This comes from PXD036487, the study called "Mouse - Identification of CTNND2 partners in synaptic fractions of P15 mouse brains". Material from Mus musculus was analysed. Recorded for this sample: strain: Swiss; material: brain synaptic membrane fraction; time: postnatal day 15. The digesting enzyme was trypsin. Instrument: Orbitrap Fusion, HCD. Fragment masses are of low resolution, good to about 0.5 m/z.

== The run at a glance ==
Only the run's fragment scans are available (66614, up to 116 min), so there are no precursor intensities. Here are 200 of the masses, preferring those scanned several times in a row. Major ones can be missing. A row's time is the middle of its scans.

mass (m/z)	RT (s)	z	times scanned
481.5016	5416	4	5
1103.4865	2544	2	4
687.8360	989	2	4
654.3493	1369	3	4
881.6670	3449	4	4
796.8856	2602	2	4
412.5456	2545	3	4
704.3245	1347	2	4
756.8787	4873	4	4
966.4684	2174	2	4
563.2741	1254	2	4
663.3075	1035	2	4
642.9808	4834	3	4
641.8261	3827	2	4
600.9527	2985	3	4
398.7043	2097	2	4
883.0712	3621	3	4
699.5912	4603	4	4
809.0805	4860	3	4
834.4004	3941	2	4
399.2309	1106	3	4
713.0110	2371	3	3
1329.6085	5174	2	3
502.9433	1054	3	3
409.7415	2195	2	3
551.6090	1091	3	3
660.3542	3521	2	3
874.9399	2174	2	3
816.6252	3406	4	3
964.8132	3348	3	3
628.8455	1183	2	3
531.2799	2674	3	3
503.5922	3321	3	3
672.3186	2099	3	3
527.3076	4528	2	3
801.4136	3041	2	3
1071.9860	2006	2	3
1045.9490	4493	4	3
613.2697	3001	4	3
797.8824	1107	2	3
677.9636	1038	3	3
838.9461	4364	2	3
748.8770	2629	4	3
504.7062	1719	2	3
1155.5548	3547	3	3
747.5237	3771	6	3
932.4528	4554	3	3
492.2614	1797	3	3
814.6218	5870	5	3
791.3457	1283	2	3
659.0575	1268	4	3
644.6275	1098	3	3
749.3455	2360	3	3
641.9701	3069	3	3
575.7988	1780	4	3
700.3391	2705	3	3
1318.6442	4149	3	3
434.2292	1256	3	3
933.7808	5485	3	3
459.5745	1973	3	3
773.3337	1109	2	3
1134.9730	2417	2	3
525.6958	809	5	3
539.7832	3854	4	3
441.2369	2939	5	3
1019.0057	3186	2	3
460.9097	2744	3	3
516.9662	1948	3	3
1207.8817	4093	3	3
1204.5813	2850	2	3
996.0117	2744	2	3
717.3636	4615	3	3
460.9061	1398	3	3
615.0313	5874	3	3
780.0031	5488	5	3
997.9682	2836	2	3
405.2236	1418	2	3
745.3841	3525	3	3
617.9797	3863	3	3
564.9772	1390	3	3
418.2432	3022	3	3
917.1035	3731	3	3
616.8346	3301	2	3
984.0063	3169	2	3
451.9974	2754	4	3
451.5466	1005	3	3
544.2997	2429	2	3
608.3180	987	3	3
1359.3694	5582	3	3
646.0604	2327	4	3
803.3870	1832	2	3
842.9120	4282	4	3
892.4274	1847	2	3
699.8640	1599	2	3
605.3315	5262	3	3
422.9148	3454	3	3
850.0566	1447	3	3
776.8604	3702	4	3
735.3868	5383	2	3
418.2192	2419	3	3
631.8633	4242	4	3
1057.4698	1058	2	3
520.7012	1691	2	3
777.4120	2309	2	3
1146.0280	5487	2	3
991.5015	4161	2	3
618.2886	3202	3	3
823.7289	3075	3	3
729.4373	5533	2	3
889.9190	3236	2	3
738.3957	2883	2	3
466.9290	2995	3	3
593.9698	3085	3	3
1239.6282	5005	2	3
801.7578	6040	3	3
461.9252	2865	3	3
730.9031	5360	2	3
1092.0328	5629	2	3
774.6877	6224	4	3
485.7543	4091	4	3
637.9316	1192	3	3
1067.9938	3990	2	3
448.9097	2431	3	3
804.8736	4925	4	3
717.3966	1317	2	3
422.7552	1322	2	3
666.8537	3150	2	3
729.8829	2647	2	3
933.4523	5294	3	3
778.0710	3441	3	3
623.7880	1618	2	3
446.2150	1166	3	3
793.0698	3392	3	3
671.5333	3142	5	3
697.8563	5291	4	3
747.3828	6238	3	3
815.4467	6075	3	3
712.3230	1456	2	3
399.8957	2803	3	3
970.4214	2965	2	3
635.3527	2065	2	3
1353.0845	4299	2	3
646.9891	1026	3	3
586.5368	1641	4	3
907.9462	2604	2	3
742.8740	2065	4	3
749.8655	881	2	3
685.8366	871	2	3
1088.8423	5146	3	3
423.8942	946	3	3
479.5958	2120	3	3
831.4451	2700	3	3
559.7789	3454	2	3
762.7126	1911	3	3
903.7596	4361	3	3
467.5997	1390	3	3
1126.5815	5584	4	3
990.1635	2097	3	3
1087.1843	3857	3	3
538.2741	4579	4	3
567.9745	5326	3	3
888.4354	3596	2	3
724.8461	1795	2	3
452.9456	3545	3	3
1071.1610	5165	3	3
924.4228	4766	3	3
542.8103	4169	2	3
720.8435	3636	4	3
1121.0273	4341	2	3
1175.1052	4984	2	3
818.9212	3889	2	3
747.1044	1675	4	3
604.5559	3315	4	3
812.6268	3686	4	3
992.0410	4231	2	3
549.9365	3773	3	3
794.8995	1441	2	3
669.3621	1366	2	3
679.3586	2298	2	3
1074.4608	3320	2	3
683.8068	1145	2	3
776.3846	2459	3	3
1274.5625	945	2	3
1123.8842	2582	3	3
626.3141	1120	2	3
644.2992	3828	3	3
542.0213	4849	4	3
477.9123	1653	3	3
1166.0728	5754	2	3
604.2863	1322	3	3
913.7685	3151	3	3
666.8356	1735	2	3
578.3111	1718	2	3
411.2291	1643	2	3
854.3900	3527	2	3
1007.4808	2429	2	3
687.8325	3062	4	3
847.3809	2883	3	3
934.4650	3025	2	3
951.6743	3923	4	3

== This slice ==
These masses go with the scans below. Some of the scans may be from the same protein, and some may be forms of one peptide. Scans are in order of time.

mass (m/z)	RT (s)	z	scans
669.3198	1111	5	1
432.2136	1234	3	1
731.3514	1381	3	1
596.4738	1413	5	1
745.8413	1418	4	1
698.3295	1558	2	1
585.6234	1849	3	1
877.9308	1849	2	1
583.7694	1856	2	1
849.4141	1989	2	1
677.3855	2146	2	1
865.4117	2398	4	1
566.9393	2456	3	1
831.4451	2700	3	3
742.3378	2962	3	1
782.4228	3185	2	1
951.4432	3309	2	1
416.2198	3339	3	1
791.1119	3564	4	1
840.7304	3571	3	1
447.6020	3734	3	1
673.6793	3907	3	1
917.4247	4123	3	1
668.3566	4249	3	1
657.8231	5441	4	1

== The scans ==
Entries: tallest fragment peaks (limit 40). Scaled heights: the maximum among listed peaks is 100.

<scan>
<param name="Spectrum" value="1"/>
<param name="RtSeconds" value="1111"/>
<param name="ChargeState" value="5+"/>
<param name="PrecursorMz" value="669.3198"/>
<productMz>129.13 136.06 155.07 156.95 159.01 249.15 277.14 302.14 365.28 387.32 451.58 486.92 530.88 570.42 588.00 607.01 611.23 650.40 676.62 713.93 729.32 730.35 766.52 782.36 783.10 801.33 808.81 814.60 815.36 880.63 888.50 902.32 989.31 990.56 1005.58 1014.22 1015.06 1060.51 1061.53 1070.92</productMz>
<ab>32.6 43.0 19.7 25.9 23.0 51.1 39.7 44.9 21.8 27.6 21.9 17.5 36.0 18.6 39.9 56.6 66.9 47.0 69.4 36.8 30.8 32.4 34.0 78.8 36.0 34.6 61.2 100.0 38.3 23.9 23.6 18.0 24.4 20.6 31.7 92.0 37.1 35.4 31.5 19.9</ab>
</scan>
Identified fragments: y16^2 at 1014.22, y16^3 at 676.62, y17^2 at 1070.92, y20^3 at 814.60, b7 at 801.33, b8 at 902.32, y1-H2O at 129.13, y3-H2O at 365.28, b5-H2O at 570.42, y11^2 or y17^3 at 713.93, y19^3 or y12^2 at 782.36, imm. Y at 136.06
ID: KENSEVNTPGFLPNHDHSEQYEHNRVHK (0.90)
Protein: Zinc transporter ZIP10 (Slc39a10, Q6P5F6)

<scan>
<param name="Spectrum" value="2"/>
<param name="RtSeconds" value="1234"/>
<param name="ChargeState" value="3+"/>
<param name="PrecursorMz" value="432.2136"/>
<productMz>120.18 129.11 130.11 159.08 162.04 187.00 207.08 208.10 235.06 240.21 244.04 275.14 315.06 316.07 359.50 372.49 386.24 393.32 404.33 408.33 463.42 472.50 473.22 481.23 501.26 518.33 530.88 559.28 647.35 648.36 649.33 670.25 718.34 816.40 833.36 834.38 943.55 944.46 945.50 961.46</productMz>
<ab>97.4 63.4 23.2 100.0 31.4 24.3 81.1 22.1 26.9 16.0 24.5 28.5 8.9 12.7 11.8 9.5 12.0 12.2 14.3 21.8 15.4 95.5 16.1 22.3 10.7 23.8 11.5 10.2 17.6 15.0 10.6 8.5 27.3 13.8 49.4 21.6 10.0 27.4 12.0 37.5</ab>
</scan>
Identified fragments: y2 at 275.14, y3 at 404.33, y4 at 518.33, y5 at 647.35, y6 at 718.34, y6^3 at 240.21, y7 at 833.36, y8 at 961.46, y8^2 at 481.23, y9^2 at 530.88, b2 at 235.06, y1-H2O at 129.11, y3-H2O at 386.24, y4-NH3 at 501.26, y7-NH3 at 816.40, y7-H2O^2 at 408.33, y8-NH3 at 944.46, b5-H2O at 559.28, a2 at 207.08, imm. F at 120.18, y7 iso1 at 834.38, y8-NH3 iso1 at 945.50
ID: FSVQDAENEKK (0.99)
Protein: Zinc transporter ZIP10 (Slc39a10, Q6P5F6)

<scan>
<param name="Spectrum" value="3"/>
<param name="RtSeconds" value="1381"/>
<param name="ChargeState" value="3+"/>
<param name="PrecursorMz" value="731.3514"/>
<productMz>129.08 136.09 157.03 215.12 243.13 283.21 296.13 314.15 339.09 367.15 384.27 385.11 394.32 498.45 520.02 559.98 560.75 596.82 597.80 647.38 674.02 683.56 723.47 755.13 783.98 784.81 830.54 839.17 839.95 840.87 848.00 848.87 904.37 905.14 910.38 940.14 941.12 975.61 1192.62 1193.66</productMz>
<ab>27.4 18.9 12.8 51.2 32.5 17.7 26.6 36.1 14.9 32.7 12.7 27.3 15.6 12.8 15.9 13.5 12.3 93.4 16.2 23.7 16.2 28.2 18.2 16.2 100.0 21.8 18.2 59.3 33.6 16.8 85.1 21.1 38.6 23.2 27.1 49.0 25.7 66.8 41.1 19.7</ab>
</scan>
Identified fragments: y5^2 at 283.21, y10 at 910.38, y11^2 at 520.02, y13 at 1192.62, y13^2 at 596.82, y14^2 at 647.38, y17^2 at 783.98, y18^2 at 848.00, y19^2 at 904.37, y20^2 at 940.14, y21^2 at 975.61, b2 at 243.13, b3 at 314.15, b4 at 385.11, y1-H2O at 157.03, b3-H2O at 296.13, b4-H2O at 367.15, a2 at 215.12, y13 iso1 at 1193.66
ID: ELAALQGSETPGKGGGSSSSSER (0.99)
Protein: Muscarinic acetylcholine receptor M1 (Chrm1, P12657)

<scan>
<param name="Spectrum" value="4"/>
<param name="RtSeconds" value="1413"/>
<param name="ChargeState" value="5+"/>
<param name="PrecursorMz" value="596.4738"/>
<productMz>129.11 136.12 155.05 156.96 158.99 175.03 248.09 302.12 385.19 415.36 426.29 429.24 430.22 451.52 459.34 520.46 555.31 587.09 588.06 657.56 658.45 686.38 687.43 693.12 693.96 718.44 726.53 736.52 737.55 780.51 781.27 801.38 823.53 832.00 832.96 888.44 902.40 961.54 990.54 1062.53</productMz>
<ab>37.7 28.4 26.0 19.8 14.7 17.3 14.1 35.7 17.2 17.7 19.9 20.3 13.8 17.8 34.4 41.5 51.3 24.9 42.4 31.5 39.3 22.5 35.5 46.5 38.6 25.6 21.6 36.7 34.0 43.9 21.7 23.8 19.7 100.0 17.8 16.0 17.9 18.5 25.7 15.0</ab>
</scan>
Relative to scan 1, this peptide measures about 364.23 Da lighter. The peaks in common include scan 1's b7 and b8. Moved by the same mass, divided by the ion's charge: scan 1's y16^2 to 832.00 (y13^2 here), y17^2 to 888.44 (y14^2 here), y20^3 to 693.12 (y17^3 here).
Identified fragments: y1 at 175.03, y3 at 426.29, y4 at 555.31, y5 at 718.44, y8 at 1062.53, y11^2 at 726.53, y13^2 at 832.00, y14^2 at 888.44, y16^2 at 990.54, y17^3 at 693.12, b4 at 459.34, b6 at 687.43, b7 at 801.38, b8 at 902.40, imm. Y at 136.12
ID: KENSEVNTPGFLPNHDHSEQYEHNR (0.99)
Protein: Zinc transporter ZIP10 (Slc39a10, Q6P5F6)

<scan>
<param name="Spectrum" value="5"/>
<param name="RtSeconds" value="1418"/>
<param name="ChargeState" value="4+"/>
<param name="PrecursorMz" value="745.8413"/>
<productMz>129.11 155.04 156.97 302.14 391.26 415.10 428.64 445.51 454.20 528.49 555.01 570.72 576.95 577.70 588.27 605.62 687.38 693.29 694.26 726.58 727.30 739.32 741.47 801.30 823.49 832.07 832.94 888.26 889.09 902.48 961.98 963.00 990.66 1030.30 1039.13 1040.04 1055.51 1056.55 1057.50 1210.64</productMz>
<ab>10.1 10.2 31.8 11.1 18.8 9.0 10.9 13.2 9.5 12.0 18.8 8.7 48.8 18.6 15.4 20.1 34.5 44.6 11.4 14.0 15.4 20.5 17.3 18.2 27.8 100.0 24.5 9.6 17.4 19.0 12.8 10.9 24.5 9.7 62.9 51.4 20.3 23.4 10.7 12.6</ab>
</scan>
Identified fragments: y11^2 at 726.58, y13^2 at 832.07, y13^3 at 555.01, y14^2 at 888.26, y15^2 at 961.98, y16^2 at 990.66, y17^2 at 1039.13, y17^3 at 693.29, b5 at 588.27, b6 at 687.38, b7 at 801.30, b8 at 902.48, b10 at 1056.55, b10 iso1 at 1057.50
ID: KENSEVNTPGFLPNHDHSEQYEHNR via the M+2 peak (0.99)
Protein: Zinc transporter ZIP10 (Slc39a10, Q6P5F6)

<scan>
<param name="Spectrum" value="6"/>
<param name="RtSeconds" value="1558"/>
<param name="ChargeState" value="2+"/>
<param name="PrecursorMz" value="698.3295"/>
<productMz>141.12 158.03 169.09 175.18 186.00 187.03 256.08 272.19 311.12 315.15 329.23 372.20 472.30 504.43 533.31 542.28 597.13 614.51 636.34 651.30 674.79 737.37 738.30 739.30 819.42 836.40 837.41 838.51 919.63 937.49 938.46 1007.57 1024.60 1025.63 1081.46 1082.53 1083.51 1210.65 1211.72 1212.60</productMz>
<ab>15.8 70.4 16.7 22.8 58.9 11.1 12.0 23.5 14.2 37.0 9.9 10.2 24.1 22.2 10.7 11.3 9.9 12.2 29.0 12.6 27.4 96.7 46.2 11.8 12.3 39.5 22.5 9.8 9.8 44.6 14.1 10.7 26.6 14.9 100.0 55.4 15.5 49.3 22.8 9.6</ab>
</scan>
Identified fragments: y1 at 175.18, y5 at 533.31, y6 at 636.34, y7 at 737.37, y8 at 836.40, y9 at 937.49, y10 at 1024.60, y11 at 1081.46, y12 at 1210.65, b2 at 186.00, b3 at 315.15, b4 at 372.20, y8-NH3 at 819.42, y10-NH3 at 1007.57, b2-NH3 at 169.09, b6-H2O at 542.28, a2 at 158.03, y7 iso1 at 738.30, y8 iso1 at 837.41, y9 iso1 at 938.46, y10 iso1 at 1025.63, y11 iso1 at 1082.53, y12 iso1 at 1211.72
ID: NAEGSTVTCTGSIR (0.99)
Protein: Phospholipid phosphatase-related protein type 4 (Plppr4, Q7TME0)

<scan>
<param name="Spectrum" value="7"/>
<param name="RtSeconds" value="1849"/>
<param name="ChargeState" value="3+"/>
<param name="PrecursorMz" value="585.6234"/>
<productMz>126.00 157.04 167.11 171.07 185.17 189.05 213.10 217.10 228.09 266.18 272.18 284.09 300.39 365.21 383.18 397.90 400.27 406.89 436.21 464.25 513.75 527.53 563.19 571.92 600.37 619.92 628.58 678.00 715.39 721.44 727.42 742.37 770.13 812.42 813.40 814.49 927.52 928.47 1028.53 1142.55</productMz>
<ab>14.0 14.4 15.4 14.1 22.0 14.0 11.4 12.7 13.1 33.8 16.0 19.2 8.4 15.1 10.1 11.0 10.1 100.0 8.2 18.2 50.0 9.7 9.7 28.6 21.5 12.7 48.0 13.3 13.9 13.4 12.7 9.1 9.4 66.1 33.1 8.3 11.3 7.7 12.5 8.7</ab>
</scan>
Identified fragments: y2 at 272.18, y3 at 400.27, y5 at 600.37, y6 at 715.39, y7 at 812.42, y7^2 at 406.89, y8 at 927.52, y8^2 at 464.25, y9 at 1028.53, y10 at 1142.55, y10^2 at 571.92, y11^2 at 628.58, y12^2 at 678.00, y13^2 at 721.44, y14^2 at 770.13, y14^3 at 513.75, b2 at 217.10, b7 at 727.42, b14^2 at 742.37, y1-H2O at 157.04, b4-H2O at 383.18, a2 at 189.05, y8 iso1 at 928.47
ID: ESPSVLNTDPDAEKPR (0.99)
Protein: Potassium/sodium hyperpolarization-activated cyclic nucleotide-gated channel 1 (Hcn1, O88704)

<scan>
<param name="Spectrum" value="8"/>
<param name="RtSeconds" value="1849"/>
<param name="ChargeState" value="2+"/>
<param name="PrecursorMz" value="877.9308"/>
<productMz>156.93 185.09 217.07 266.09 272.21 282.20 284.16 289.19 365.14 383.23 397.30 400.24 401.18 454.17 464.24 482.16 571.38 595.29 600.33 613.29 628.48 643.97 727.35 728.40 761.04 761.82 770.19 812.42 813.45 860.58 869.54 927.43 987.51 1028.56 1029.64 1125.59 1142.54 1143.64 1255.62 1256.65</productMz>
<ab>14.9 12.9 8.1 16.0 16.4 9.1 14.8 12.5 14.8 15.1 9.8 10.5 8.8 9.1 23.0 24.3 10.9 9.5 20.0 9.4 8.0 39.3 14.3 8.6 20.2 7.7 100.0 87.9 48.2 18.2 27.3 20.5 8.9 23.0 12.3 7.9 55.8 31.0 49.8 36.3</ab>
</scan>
The same neutral mass as scan 7, in a different charge state and at about the same time. Recurring here: scan 7's y5, y7, y8, y8^2, y9, y10, y11^2 and y14^2.
Identified fragments: y2 at 272.21, y3 at 400.24, y5 at 600.33, y7 at 812.42, y8 at 927.43, y8^2 at 464.24, y9 at 1028.56, y10 at 1142.54, y11 at 1255.62, y11^2 at 628.48, y14^2 at 770.19, b2 at 217.07, b4 at 401.18, b6 at 613.29, b7 at 727.35, y10-NH3 at 1125.59, y14-H2O^2 at 761.04, b5-H2O at 482.16, b6-H2O at 595.29, y3-NH3 or b4-H2O at 383.23, b7 iso1 at 728.40, y7 iso1 at 813.45, y9 iso1 at 1029.64, y10 iso1 at 1143.64, y11 iso1 at 1256.65
ID: ESPSVLNTDPDAEKPR (0.99)
Protein: Potassium/sodium hyperpolarization-activated cyclic nucleotide-gated channel 1 (Hcn1, O88704)

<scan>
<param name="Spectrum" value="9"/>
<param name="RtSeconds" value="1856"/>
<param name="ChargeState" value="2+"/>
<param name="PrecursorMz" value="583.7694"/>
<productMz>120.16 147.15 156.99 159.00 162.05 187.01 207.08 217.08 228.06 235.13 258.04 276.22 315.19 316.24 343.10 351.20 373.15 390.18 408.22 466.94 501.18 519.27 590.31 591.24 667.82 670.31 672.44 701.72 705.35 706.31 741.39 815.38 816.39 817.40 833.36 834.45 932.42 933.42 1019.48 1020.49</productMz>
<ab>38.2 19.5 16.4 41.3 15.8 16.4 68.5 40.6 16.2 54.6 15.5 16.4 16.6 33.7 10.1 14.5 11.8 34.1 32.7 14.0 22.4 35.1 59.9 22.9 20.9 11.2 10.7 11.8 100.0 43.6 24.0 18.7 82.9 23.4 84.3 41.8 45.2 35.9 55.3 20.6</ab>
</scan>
Compared with scan 2, the neutral mass is about 128.09 Da lighter. Recurring here: that scan's b2. Moved by the same mass: scan 2's y2 to 147.15 (y1 here), y3 to 276.22 (y2 here), y4 to 390.18 (y3 here), y5 to 519.27 (y4 here), y6 to 590.31 (y5 here).
Identified fragments: y1 at 147.15, y2 at 276.22, y3 at 390.18, y4 at 519.27, y5 at 590.31, y6 at 705.35, y7 at 833.36, y8 at 932.42, y8^2 at 466.94, y9 at 1019.48, b2 at 235.13, b9 at 1020.49, y3-NH3 at 373.15, y7-H2O at 815.38, b2-H2O at 217.08, b3-H2O at 316.24, a2 at 207.08, y4-H2O or y9-H2O^2 at 501.18, y5 iso1 at 591.24, y6 iso1 at 706.31, y7 iso1 at 834.45
ID: FSVQDAENEK (0.99)
Protein: Zinc transporter ZIP10 (Slc39a10, Q6P5F6)

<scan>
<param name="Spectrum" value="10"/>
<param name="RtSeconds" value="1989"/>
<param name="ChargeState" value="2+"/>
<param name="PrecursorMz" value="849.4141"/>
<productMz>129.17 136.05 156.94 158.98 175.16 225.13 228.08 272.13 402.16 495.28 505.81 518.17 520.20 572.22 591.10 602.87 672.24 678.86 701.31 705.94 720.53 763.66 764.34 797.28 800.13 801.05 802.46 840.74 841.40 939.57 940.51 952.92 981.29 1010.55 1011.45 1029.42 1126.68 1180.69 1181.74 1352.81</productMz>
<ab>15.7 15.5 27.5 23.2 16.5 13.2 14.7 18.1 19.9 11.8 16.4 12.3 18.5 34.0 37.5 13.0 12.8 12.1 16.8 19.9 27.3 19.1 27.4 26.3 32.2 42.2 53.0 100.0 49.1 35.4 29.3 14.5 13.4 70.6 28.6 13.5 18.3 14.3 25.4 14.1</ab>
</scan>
Identified fragments: y1 at 175.16, y3 at 402.16, y5 at 572.22, y6 at 701.31, y7 at 802.46, y8 at 939.57, y9 at 1010.55, y9^2 at 505.81, y11 at 1180.69, y11^2 at 591.10, y13 at 1352.81, y14^2 at 720.53, y15^2 at 764.34, b6 at 518.17, b12 at 1126.68, y2-NH3 at 272.13, prec-H2O^2 at 840.74, y9 iso1 at 1011.45
ID: NGSSGDGIAHTEGILNR (0.99)
Protein: Phospholipid phosphatase-related protein type 4 (Plppr4, Q7TME0)

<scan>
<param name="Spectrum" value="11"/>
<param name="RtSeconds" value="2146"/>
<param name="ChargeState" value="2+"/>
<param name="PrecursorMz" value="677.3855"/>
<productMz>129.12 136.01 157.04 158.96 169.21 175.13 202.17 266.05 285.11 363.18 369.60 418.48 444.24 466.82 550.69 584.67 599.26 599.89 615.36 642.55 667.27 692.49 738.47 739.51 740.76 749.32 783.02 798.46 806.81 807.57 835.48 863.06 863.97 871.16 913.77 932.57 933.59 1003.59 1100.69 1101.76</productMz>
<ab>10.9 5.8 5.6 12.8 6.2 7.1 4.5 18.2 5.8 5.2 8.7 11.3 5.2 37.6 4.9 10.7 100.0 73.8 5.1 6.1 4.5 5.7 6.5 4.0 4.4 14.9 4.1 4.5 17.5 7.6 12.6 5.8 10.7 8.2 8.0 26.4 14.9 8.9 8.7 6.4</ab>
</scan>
Identified fragments: y1 at 175.13, y7 at 738.47, y7^2 at 369.60, y8 at 835.48, y8^2 at 418.48, y9 at 932.57, y9^2 at 466.82, y10 at 1003.59, y11 at 1100.69, y12^2 at 599.26, y2-H2O at 285.11, a2 at 129.12, y7 iso1 at 739.51, y9 iso1 at 933.59, y11 iso1 at 1101.76
ID: GVPPAPPPPAAVQR (0.99)
Protein: Potassium/sodium hyperpolarization-activated cyclic nucleotide-gated channel 1 (Hcn1, O88704)

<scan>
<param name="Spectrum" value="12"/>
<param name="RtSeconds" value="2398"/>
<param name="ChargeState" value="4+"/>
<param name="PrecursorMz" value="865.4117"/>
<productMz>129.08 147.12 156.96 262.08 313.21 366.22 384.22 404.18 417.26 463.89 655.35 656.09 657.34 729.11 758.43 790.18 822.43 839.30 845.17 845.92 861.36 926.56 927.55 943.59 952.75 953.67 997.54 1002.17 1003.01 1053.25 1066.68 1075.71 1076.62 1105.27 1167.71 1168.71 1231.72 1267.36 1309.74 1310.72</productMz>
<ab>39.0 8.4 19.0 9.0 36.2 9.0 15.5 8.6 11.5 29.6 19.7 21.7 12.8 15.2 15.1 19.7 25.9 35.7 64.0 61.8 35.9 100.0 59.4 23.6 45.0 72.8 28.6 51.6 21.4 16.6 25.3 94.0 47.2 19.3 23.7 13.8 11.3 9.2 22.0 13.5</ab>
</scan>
Identified fragments: y1 at 147.12, y2 at 262.08, y4 at 404.18, y8 at 758.43, y10 at 926.56, y10^2 at 463.89, y11 at 997.54, y14 at 1309.74, y14^2 at 655.35, y15^2 at 729.11, y17^2 at 822.43, y33^3 at 1053.25, b4 at 417.26, b19^2 at 952.75, b20^2 at 1002.17, b21^2 at 1075.71, b23^2 at 1167.71, b24^2 at 1231.72, b25^2 at 1267.36, b25^3 at 845.17, b34^3 at 1105.27, y1-H2O at 129.08, b19-H2O^2 or a10 at 943.59, b21-H2O^2 or b33^3 at 1066.68, y10 iso1 at 927.55, y14 iso1 at 1310.72
ID: (+42.01)-MEGGGKPNSASNSRDDGNSVFPSKAPATGPVAADK (0.90)
Protein: Potassium/sodium hyperpolarization-activated cyclic nucleotide-gated channel 1 (Hcn1, O88704)

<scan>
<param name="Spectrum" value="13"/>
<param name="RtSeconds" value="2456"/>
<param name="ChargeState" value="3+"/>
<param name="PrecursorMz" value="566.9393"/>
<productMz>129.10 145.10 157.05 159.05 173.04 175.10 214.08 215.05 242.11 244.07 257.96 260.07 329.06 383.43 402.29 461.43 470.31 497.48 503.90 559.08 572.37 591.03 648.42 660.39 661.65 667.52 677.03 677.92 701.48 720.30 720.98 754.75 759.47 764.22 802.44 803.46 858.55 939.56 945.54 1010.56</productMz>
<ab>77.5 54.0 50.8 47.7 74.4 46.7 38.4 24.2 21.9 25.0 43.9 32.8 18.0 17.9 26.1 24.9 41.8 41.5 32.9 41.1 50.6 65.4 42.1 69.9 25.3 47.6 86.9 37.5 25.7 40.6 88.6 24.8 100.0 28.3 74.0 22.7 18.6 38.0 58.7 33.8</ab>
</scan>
Against scan 10, this peptide measures about 0.98 Da heavier. Recurring here: that scan's y5, y6, y7, y8, y9, y11^2, y14^2 and y15^2.
Identified fragments: y1 at 175.10, y3 at 402.29, y5 at 572.37, y6 at 701.48, y7 at 802.44, y8 at 939.56, y8^2 at 470.31, y9 at 1010.56, y11^2 at 591.03, y12^2 at 648.42, y13^2 at 677.03, y14^2 at 720.30, y15^2 at 764.22, b2 at 173.04, b3 at 260.07, y8-H2O^2 at 461.43, b3-H2O at 242.11, b4-H2O at 329.06, a2 at 145.10, y7 iso1 at 803.46
ID: N(+0.98)GSSGDGIAHTEGILNR (0.90)
Protein: Phospholipid phosphatase-related protein type 4 (Plppr4, Q7TME0)

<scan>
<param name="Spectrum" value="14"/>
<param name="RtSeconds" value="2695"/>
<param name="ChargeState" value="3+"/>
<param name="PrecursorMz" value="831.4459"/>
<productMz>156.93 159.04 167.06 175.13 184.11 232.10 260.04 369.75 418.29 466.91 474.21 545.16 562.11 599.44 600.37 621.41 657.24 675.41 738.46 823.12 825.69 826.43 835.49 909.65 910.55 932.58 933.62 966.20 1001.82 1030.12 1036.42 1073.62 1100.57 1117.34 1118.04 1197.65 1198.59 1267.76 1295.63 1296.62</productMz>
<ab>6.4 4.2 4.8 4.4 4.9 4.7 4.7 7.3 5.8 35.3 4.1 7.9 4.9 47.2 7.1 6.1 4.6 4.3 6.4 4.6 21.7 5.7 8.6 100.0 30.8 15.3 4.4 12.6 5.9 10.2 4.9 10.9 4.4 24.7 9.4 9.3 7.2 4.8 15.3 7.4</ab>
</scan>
Against scan 11, this peptide measures about 1138.56 Da heavier. Recurring here: that scan's y7, y7^2, y8, y8^2, y9, y9^2, y11 and y12^2.
Identified fragments: y1 at 175.13, y7 at 738.46, y7^2 at 369.75, y8 at 835.49, y8^2 at 418.29, y9 at 932.58, y9^2 at 466.91, y11 at 1100.57, y12 at 1197.65, y12^2 at 599.44, y18^2 at 909.65, y21^2 at 1030.12, y22^2 at 1073.62, y23^2 at 1117.34, b2 at 260.04, b6 at 562.11, b7 at 675.41, b13 at 1295.63, b5-NH3 at 474.21, b6-NH3 at 545.16, b7-H2O at 657.24, a2 at 232.10, y19^2 or b20-H2O^2 at 966.20, prec-H2O^3 at 825.69, y9 iso1 at 933.62, y12 iso1 at 1198.59
ID: QMSSGAIPPNRGVPPAPPPPAAVQR (0.99)
Protein: Potassium/sodium hyperpolarization-activated cyclic nucleotide-gated channel 1 (Hcn1, O88704)

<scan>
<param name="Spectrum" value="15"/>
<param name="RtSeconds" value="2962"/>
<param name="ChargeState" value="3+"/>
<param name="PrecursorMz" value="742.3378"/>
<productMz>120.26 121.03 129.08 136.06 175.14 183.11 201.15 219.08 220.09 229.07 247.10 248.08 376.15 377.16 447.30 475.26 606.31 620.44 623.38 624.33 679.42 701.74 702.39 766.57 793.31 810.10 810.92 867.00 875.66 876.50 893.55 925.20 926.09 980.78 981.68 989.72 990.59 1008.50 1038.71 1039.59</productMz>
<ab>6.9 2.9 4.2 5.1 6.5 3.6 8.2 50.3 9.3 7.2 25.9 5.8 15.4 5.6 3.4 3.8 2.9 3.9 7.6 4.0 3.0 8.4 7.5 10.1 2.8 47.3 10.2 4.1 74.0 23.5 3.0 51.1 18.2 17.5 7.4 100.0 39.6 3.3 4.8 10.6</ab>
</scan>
Identified fragments: nothing assigned
ID: unknown

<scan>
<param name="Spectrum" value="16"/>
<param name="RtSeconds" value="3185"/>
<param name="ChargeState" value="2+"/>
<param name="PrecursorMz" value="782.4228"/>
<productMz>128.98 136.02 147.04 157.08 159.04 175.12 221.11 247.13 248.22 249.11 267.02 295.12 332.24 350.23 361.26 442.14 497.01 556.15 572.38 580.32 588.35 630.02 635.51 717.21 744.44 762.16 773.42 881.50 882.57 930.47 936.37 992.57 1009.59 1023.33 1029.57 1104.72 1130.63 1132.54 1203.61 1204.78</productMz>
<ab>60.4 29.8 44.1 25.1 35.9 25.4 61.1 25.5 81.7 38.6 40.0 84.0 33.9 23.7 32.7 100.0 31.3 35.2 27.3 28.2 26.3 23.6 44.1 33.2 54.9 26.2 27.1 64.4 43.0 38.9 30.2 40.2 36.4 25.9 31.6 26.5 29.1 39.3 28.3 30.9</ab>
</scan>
Identified fragments: y1 at 147.04, y2 at 248.22, y3 at 361.26, y6 at 588.35, y8 at 744.44, y9 at 881.50, y10 at 1009.59, y12^2 at 635.51, y13^2 at 717.21, b2 at 295.12, b3 at 442.14, b11 at 1203.61, a2 at 267.02, y11-H2O or b10 at 1104.72, prec-H2O^2 at 773.42, imm. Y at 136.02, y9 iso1 at 882.57
ID: MYFIQHGVAGVITK (0.99)
Protein: Potassium/sodium hyperpolarization-activated cyclic nucleotide-gated channel 1 (Hcn1, O88704)

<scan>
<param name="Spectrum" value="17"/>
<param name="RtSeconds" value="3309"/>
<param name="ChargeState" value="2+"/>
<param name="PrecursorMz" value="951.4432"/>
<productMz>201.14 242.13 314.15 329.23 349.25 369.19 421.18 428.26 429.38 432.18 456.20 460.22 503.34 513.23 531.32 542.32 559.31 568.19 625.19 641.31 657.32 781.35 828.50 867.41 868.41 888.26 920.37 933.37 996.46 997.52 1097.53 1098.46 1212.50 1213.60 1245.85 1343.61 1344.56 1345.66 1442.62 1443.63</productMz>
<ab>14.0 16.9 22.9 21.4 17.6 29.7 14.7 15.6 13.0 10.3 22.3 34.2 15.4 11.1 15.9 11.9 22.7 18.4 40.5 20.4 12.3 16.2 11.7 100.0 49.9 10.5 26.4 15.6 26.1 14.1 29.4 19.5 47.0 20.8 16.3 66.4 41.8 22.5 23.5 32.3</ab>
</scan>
Identified fragments: y3 at 369.19, y4 at 456.20, y6 at 641.31, y8 at 867.41, y9 at 996.46, y10 at 1097.53, y11 at 1212.50, y12 at 1343.61, y13 at 1442.62, b4 at 460.22, b5 at 559.31, b2-H2O at 201.14, b3-H2O at 314.15, b5-NH3 at 542.32, a4 at 432.18, a5 at 531.32, y8 iso1 at 868.41, y9 iso1 at 997.52, y10 iso1 at 1098.46, y11 iso1 at 1213.60, y12 iso1 at 1344.56
ID: MSLQVMDTEPEGQSPPR (0.99)
Protein: Phospholipid phosphatase-related protein type 4 (Plppr4, Q7TME0)

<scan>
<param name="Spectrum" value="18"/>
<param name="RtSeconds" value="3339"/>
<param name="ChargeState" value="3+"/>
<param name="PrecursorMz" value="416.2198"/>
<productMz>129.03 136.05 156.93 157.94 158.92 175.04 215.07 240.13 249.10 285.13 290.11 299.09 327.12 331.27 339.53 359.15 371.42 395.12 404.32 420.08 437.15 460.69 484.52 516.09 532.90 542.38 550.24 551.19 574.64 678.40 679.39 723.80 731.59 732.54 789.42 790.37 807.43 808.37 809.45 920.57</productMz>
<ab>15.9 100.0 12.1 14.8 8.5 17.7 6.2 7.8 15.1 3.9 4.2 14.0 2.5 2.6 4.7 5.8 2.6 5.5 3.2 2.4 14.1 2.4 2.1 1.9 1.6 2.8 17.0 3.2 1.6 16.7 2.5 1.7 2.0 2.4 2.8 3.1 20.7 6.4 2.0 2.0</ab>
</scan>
Identified fragments: y1 at 175.04, y2 at 290.11, y3 at 437.15, y4 at 550.24, y5 at 678.40, y6 at 807.43, y6^2 at 404.32, y7 at 920.57, y7^2 at 460.69, y8^2 at 542.38, b2 at 327.12, b4^2 at 285.13, y3-NH3 at 420.08, y6-H2O at 789.42, y6-NH3 at 790.37, a2 at 299.09, imm. Y at 136.05, y6 iso1 at 808.37
ID: YYIEKLFDR (0.99)
Protein: Zinc transporter ZIP10 (Slc39a10, Q6P5F6)

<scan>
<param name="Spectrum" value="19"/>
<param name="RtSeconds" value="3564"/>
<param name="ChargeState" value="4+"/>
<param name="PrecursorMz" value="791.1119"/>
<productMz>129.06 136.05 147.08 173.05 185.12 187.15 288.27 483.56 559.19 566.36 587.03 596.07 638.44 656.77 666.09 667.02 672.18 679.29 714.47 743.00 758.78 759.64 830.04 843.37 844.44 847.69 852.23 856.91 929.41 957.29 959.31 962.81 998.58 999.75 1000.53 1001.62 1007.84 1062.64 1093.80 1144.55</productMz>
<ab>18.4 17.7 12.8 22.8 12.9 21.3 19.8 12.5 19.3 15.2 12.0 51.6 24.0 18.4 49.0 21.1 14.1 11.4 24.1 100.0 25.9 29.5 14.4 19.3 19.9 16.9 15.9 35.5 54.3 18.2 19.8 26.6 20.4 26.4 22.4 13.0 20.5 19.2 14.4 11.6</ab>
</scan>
Identified fragments: y2 at 288.27, y4 at 566.36, y7 at 929.41, y8 at 1000.53, b8 at 714.47, b9 at 843.37, b19^2 at 957.29, b19^3 at 638.44, b20^2 at 1007.84, b20^3 at 672.18, b20-H2O^2 at 998.58, imm. Y at 136.05, y8 iso1 at 1001.62
ID: ARGDAGADEAVPRHDSSYGTFASEFYDLR via the M+1 peak (0.30); alternatively ARGDAGADEAVPR(+0.98)HDSSYGTFASEFYDLR (0.05); alternatively something unlisted (0.65)
Protein: DOMON domain-containing protein FRRS1L (Frrs1l, B1AXV0), if the peptide is right

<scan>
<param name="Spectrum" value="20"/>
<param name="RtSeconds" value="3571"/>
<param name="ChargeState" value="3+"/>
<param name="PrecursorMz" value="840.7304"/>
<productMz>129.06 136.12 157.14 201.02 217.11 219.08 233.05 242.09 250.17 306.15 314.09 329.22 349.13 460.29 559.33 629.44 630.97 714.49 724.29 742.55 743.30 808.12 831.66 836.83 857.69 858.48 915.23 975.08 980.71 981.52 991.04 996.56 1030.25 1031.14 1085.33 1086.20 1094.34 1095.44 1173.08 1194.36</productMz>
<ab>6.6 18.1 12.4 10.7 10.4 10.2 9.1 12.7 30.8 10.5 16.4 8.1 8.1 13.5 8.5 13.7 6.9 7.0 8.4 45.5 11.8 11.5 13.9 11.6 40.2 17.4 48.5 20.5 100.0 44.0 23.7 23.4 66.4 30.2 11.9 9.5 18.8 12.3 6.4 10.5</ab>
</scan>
Identified fragments: y2 at 306.15, y11^2 at 629.44, y13^2 at 742.55, y15^2 at 857.69, y16^2 at 915.23, y17^2 at 980.71, y18^2 at 1030.25, y19^2 at 1094.34, y21^2 at 1194.36, b2 at 219.08, b4 at 460.29, b5 at 559.33, y1-H2O at 157.14, b2-H2O at 201.02, b3-H2O at 314.09, b13^2 or y19-NH3^3 at 724.29
ID: MSLQVMDTEPEGQSPPRSIEMR via the M+2 peak (0.90)
Protein: Phospholipid phosphatase-related protein type 4 (Plppr4, Q7TME0)

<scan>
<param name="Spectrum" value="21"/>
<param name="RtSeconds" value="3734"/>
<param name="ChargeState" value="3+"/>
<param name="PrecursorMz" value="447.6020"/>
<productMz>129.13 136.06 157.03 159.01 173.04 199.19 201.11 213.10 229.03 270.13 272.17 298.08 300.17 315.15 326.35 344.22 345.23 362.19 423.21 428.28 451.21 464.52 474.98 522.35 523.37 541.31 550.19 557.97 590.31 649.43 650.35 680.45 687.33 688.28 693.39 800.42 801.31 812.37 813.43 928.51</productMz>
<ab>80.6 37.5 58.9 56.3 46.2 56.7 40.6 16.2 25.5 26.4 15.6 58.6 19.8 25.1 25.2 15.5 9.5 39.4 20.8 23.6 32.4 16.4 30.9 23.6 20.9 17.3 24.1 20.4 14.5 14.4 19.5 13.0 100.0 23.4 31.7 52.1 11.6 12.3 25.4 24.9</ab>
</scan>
Identified fragments: y3 at 362.19, y5 at 590.31, y6 at 687.33, y7 at 800.42, y8 at 928.51, y9^2 at 557.97, b4 at 541.31, y1-H2O at 129.13, a2 at 199.19, y6^2 or y3-H2O at 344.22, imm. W at 159.01, y6 iso1 at 688.28, y7 iso1 at 801.31
ID: ILWKIPDISQK (0.99)
Protein: SH3-containing GRB2-like protein 3-interacting protein 1 (Sgip1, Q8VD37)

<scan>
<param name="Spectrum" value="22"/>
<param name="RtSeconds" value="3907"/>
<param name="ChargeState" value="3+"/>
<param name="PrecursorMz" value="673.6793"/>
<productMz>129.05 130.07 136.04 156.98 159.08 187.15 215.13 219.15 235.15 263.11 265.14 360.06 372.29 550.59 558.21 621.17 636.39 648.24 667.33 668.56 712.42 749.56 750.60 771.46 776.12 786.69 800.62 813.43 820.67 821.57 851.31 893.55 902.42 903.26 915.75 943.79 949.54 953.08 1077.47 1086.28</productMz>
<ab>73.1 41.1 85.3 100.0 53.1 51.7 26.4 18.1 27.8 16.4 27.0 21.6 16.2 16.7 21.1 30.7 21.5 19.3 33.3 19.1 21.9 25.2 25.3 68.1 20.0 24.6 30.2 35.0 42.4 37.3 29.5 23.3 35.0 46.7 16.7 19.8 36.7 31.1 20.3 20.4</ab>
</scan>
Identified fragments: y5 at 636.39, y6 at 749.56, y7 at 820.67, y8 at 949.54, y9 at 1077.47, y10^2 at 621.17, y13^2 at 771.46, y15^2 at 902.42, y16^2 at 953.08, b2 at 215.13, y15-H2O^2 at 893.55, a2 at 187.15, y9^3 or b3-H2O at 360.06, prec-H2O^3 at 667.33, imm. Y at 136.04
ID: LTYVEGDYKEALNIYAR via the M+1 peak (0.99)
Protein: Tetratricopeptide repeat protein 7B (Ttc7b, E9Q6P5)

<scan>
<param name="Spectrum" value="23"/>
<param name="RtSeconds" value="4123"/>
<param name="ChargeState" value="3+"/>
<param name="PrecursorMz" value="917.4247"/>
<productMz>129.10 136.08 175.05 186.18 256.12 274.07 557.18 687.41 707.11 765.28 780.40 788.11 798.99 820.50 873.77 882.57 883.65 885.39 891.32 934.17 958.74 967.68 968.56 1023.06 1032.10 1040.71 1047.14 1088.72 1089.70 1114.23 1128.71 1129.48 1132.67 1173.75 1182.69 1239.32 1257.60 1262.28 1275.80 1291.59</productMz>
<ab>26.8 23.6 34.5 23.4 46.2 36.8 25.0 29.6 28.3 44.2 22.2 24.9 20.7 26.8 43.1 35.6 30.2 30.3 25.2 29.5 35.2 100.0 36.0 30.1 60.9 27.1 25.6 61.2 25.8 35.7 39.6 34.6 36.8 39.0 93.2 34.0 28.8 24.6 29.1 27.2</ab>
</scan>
Identified fragments: y10 at 1291.59, y15^2 at 882.57, y17^2 at 967.68, y18^2 at 1032.10, y19^2 at 1088.72, y21^2 at 1182.69, y22^2 at 1239.32, b3 at 274.07, b18^2 at 891.32, y22-H2O^3 at 820.50, b3-H2O at 256.12, y1 or b2 at 175.05, b6-H2O or b12-H2O^2 at 557.18, imm. Y at 136.08
ID: SSVITSLEGLGSDNVFSSHEDNHYR (0.90)
Protein: WD repeat and FYVE domain-containing protein 3 (Wdfy3, Q6VNB8)

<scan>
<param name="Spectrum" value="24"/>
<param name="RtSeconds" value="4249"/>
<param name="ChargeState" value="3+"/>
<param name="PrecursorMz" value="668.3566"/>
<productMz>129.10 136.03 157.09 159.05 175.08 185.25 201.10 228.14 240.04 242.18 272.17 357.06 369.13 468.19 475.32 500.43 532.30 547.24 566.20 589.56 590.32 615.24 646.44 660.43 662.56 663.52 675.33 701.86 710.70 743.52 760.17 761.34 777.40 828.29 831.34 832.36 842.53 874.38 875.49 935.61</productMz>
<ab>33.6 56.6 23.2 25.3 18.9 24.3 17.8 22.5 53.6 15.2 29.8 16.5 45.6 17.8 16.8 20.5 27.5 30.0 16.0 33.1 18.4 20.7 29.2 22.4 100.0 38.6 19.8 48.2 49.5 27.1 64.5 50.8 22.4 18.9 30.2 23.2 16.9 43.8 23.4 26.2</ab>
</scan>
Identified fragments: y1 at 175.08, y3^2 at 159.05, y5 at 547.24, y6 at 675.33, y8 at 935.61, y9^2 at 532.30, y10^2 at 589.56, y11^2 at 646.44, y12^2 at 710.70, y13^2 at 760.17, y15^2 at 874.38, y1-H2O at 157.09, y2-H2O at 228.14, b3-NH3 at 369.13, b5-H2O at 566.20, prec-H2O^3 at 662.56
ID: QQEVVQIDQFLKETAAR (0.99)
Protein: F-box only protein 41 (Fbxo41, Q6NS60)

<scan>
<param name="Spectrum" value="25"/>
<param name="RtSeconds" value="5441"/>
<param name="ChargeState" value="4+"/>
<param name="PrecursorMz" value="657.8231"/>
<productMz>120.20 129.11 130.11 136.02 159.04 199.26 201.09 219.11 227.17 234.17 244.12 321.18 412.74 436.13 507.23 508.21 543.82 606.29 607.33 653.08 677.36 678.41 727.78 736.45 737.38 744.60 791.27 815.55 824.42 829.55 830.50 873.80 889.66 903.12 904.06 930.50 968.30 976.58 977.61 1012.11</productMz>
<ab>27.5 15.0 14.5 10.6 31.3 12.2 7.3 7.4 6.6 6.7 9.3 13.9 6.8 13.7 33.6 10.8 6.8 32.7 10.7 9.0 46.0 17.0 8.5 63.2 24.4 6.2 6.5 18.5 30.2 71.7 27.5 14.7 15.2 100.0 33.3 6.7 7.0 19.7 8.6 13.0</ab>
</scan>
Identified fragments: y2 at 234.17, y3 at 321.18, y4 at 436.13, y5 at 507.23, y6 at 606.29, y7 at 677.36, y8 at 824.42, y8^2 at 412.74, b13^2 at 736.45, b14^2 at 829.55, b15^2 at 903.12, b16^2 at 976.58, b17^2 at 1012.11, y1-H2O at 129.11, imm. F at 120.20, imm. W at 159.04, y5 iso1 at 508.21, y6 iso1 at 607.33, y7 iso1 at 678.41
ID: KPNDLEAFRIDGDWFFAVADSSK (0.99)
Protein: Leucine-rich repeat LGI family member 3 (Lgi3, Q8K406)

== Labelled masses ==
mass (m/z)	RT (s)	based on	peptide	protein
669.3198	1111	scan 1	KENSEVNTPGFLPNHDHSEQYEHNRVHK	Slc39a10
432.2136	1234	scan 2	FSVQDAENEKK	Slc39a10
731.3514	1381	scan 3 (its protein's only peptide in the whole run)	ELAALQGSETPGKGGGSSSSSER	Chrm1 (rests on one peptide)
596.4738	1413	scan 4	KENSEVNTPGFLPNHDHSEQYEHNR	Slc39a10
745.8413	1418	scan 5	KENSEVNTPGFLPNHDHSEQYEHNR via the M+2 peak	Slc39a10
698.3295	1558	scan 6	NAEGSTVTCTGSIR	Plppr4
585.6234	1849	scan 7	ESPSVLNTDPDAEKPR	Hcn1
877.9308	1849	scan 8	ESPSVLNTDPDAEKPR	Hcn1
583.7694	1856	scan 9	FSVQDAENEK	Slc39a10
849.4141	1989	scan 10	NGSSGDGIAHTEGILNR	Plppr4
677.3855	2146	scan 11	GVPPAPPPPAAVQR	Hcn1
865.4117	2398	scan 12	(+42.01)-MEGGGKPNSASNSRDDGNSVFPSKAPATGPVAADK	Hcn1
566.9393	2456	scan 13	N(+0.98)GSSGDGIAHTEGILNR	Plppr4
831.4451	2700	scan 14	QMSSGAIPPNRGVPPAPPPPAAVQR	Hcn1
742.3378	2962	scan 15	unassigned	-
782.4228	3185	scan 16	MYFIQHGVAGVITK	Hcn1
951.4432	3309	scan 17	MSLQVMDTEPEGQSPPR	Plppr4
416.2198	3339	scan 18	YYIEKLFDR	Slc39a10
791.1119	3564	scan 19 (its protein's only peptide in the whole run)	ARGDAGADEAVPRHDSSYGTFASEFYDLR via the M+1 peak (only a guess)	Frrs1l, if the peptide is right (rests on one peptide)
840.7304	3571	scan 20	MSLQVMDTEPEGQSPPRSIEMR via the M+2 peak	Plppr4
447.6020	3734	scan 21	ILWKIPDISQK	Sgip1
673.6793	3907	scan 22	LTYVEGDYKEALNIYAR via the M+1 peak	Ttc7b
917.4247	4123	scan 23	SSVITSLEGLGSDNVFSSHEDNHYR	Wdfy3
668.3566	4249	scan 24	QQEVVQIDQFLKETAAR	Fbxo41
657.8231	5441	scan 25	KPNDLEAFRIDGDWFFAVADSSK	Lgi3

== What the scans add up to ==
- Scans 1, 2, 4, 5, 9 and 18: 5 peptides of Zinc transporter ZIP10 (Slc39a10, Q6P5F6). These scans cover residues 51-70 and 241-268 of its 833 residues.
- Scans 6, 10, 13, 17 and 20: 4 peptides of Phospholipid phosphatase-related protein type 4 (Plppr4, Q7TME0). These scans cover residues 363-379, 461-482 and 597-610 of its 766 residues.
- Scans 7, 8, 11, 12, 14 and 16: 5 peptides of Potassium/sodium hyperpolarization-activated cyclic nucleotide-gated channel 1 (Hcn1, O88704). These scans cover residues 1-35, 501-514 and 865-905 of its 910 residues.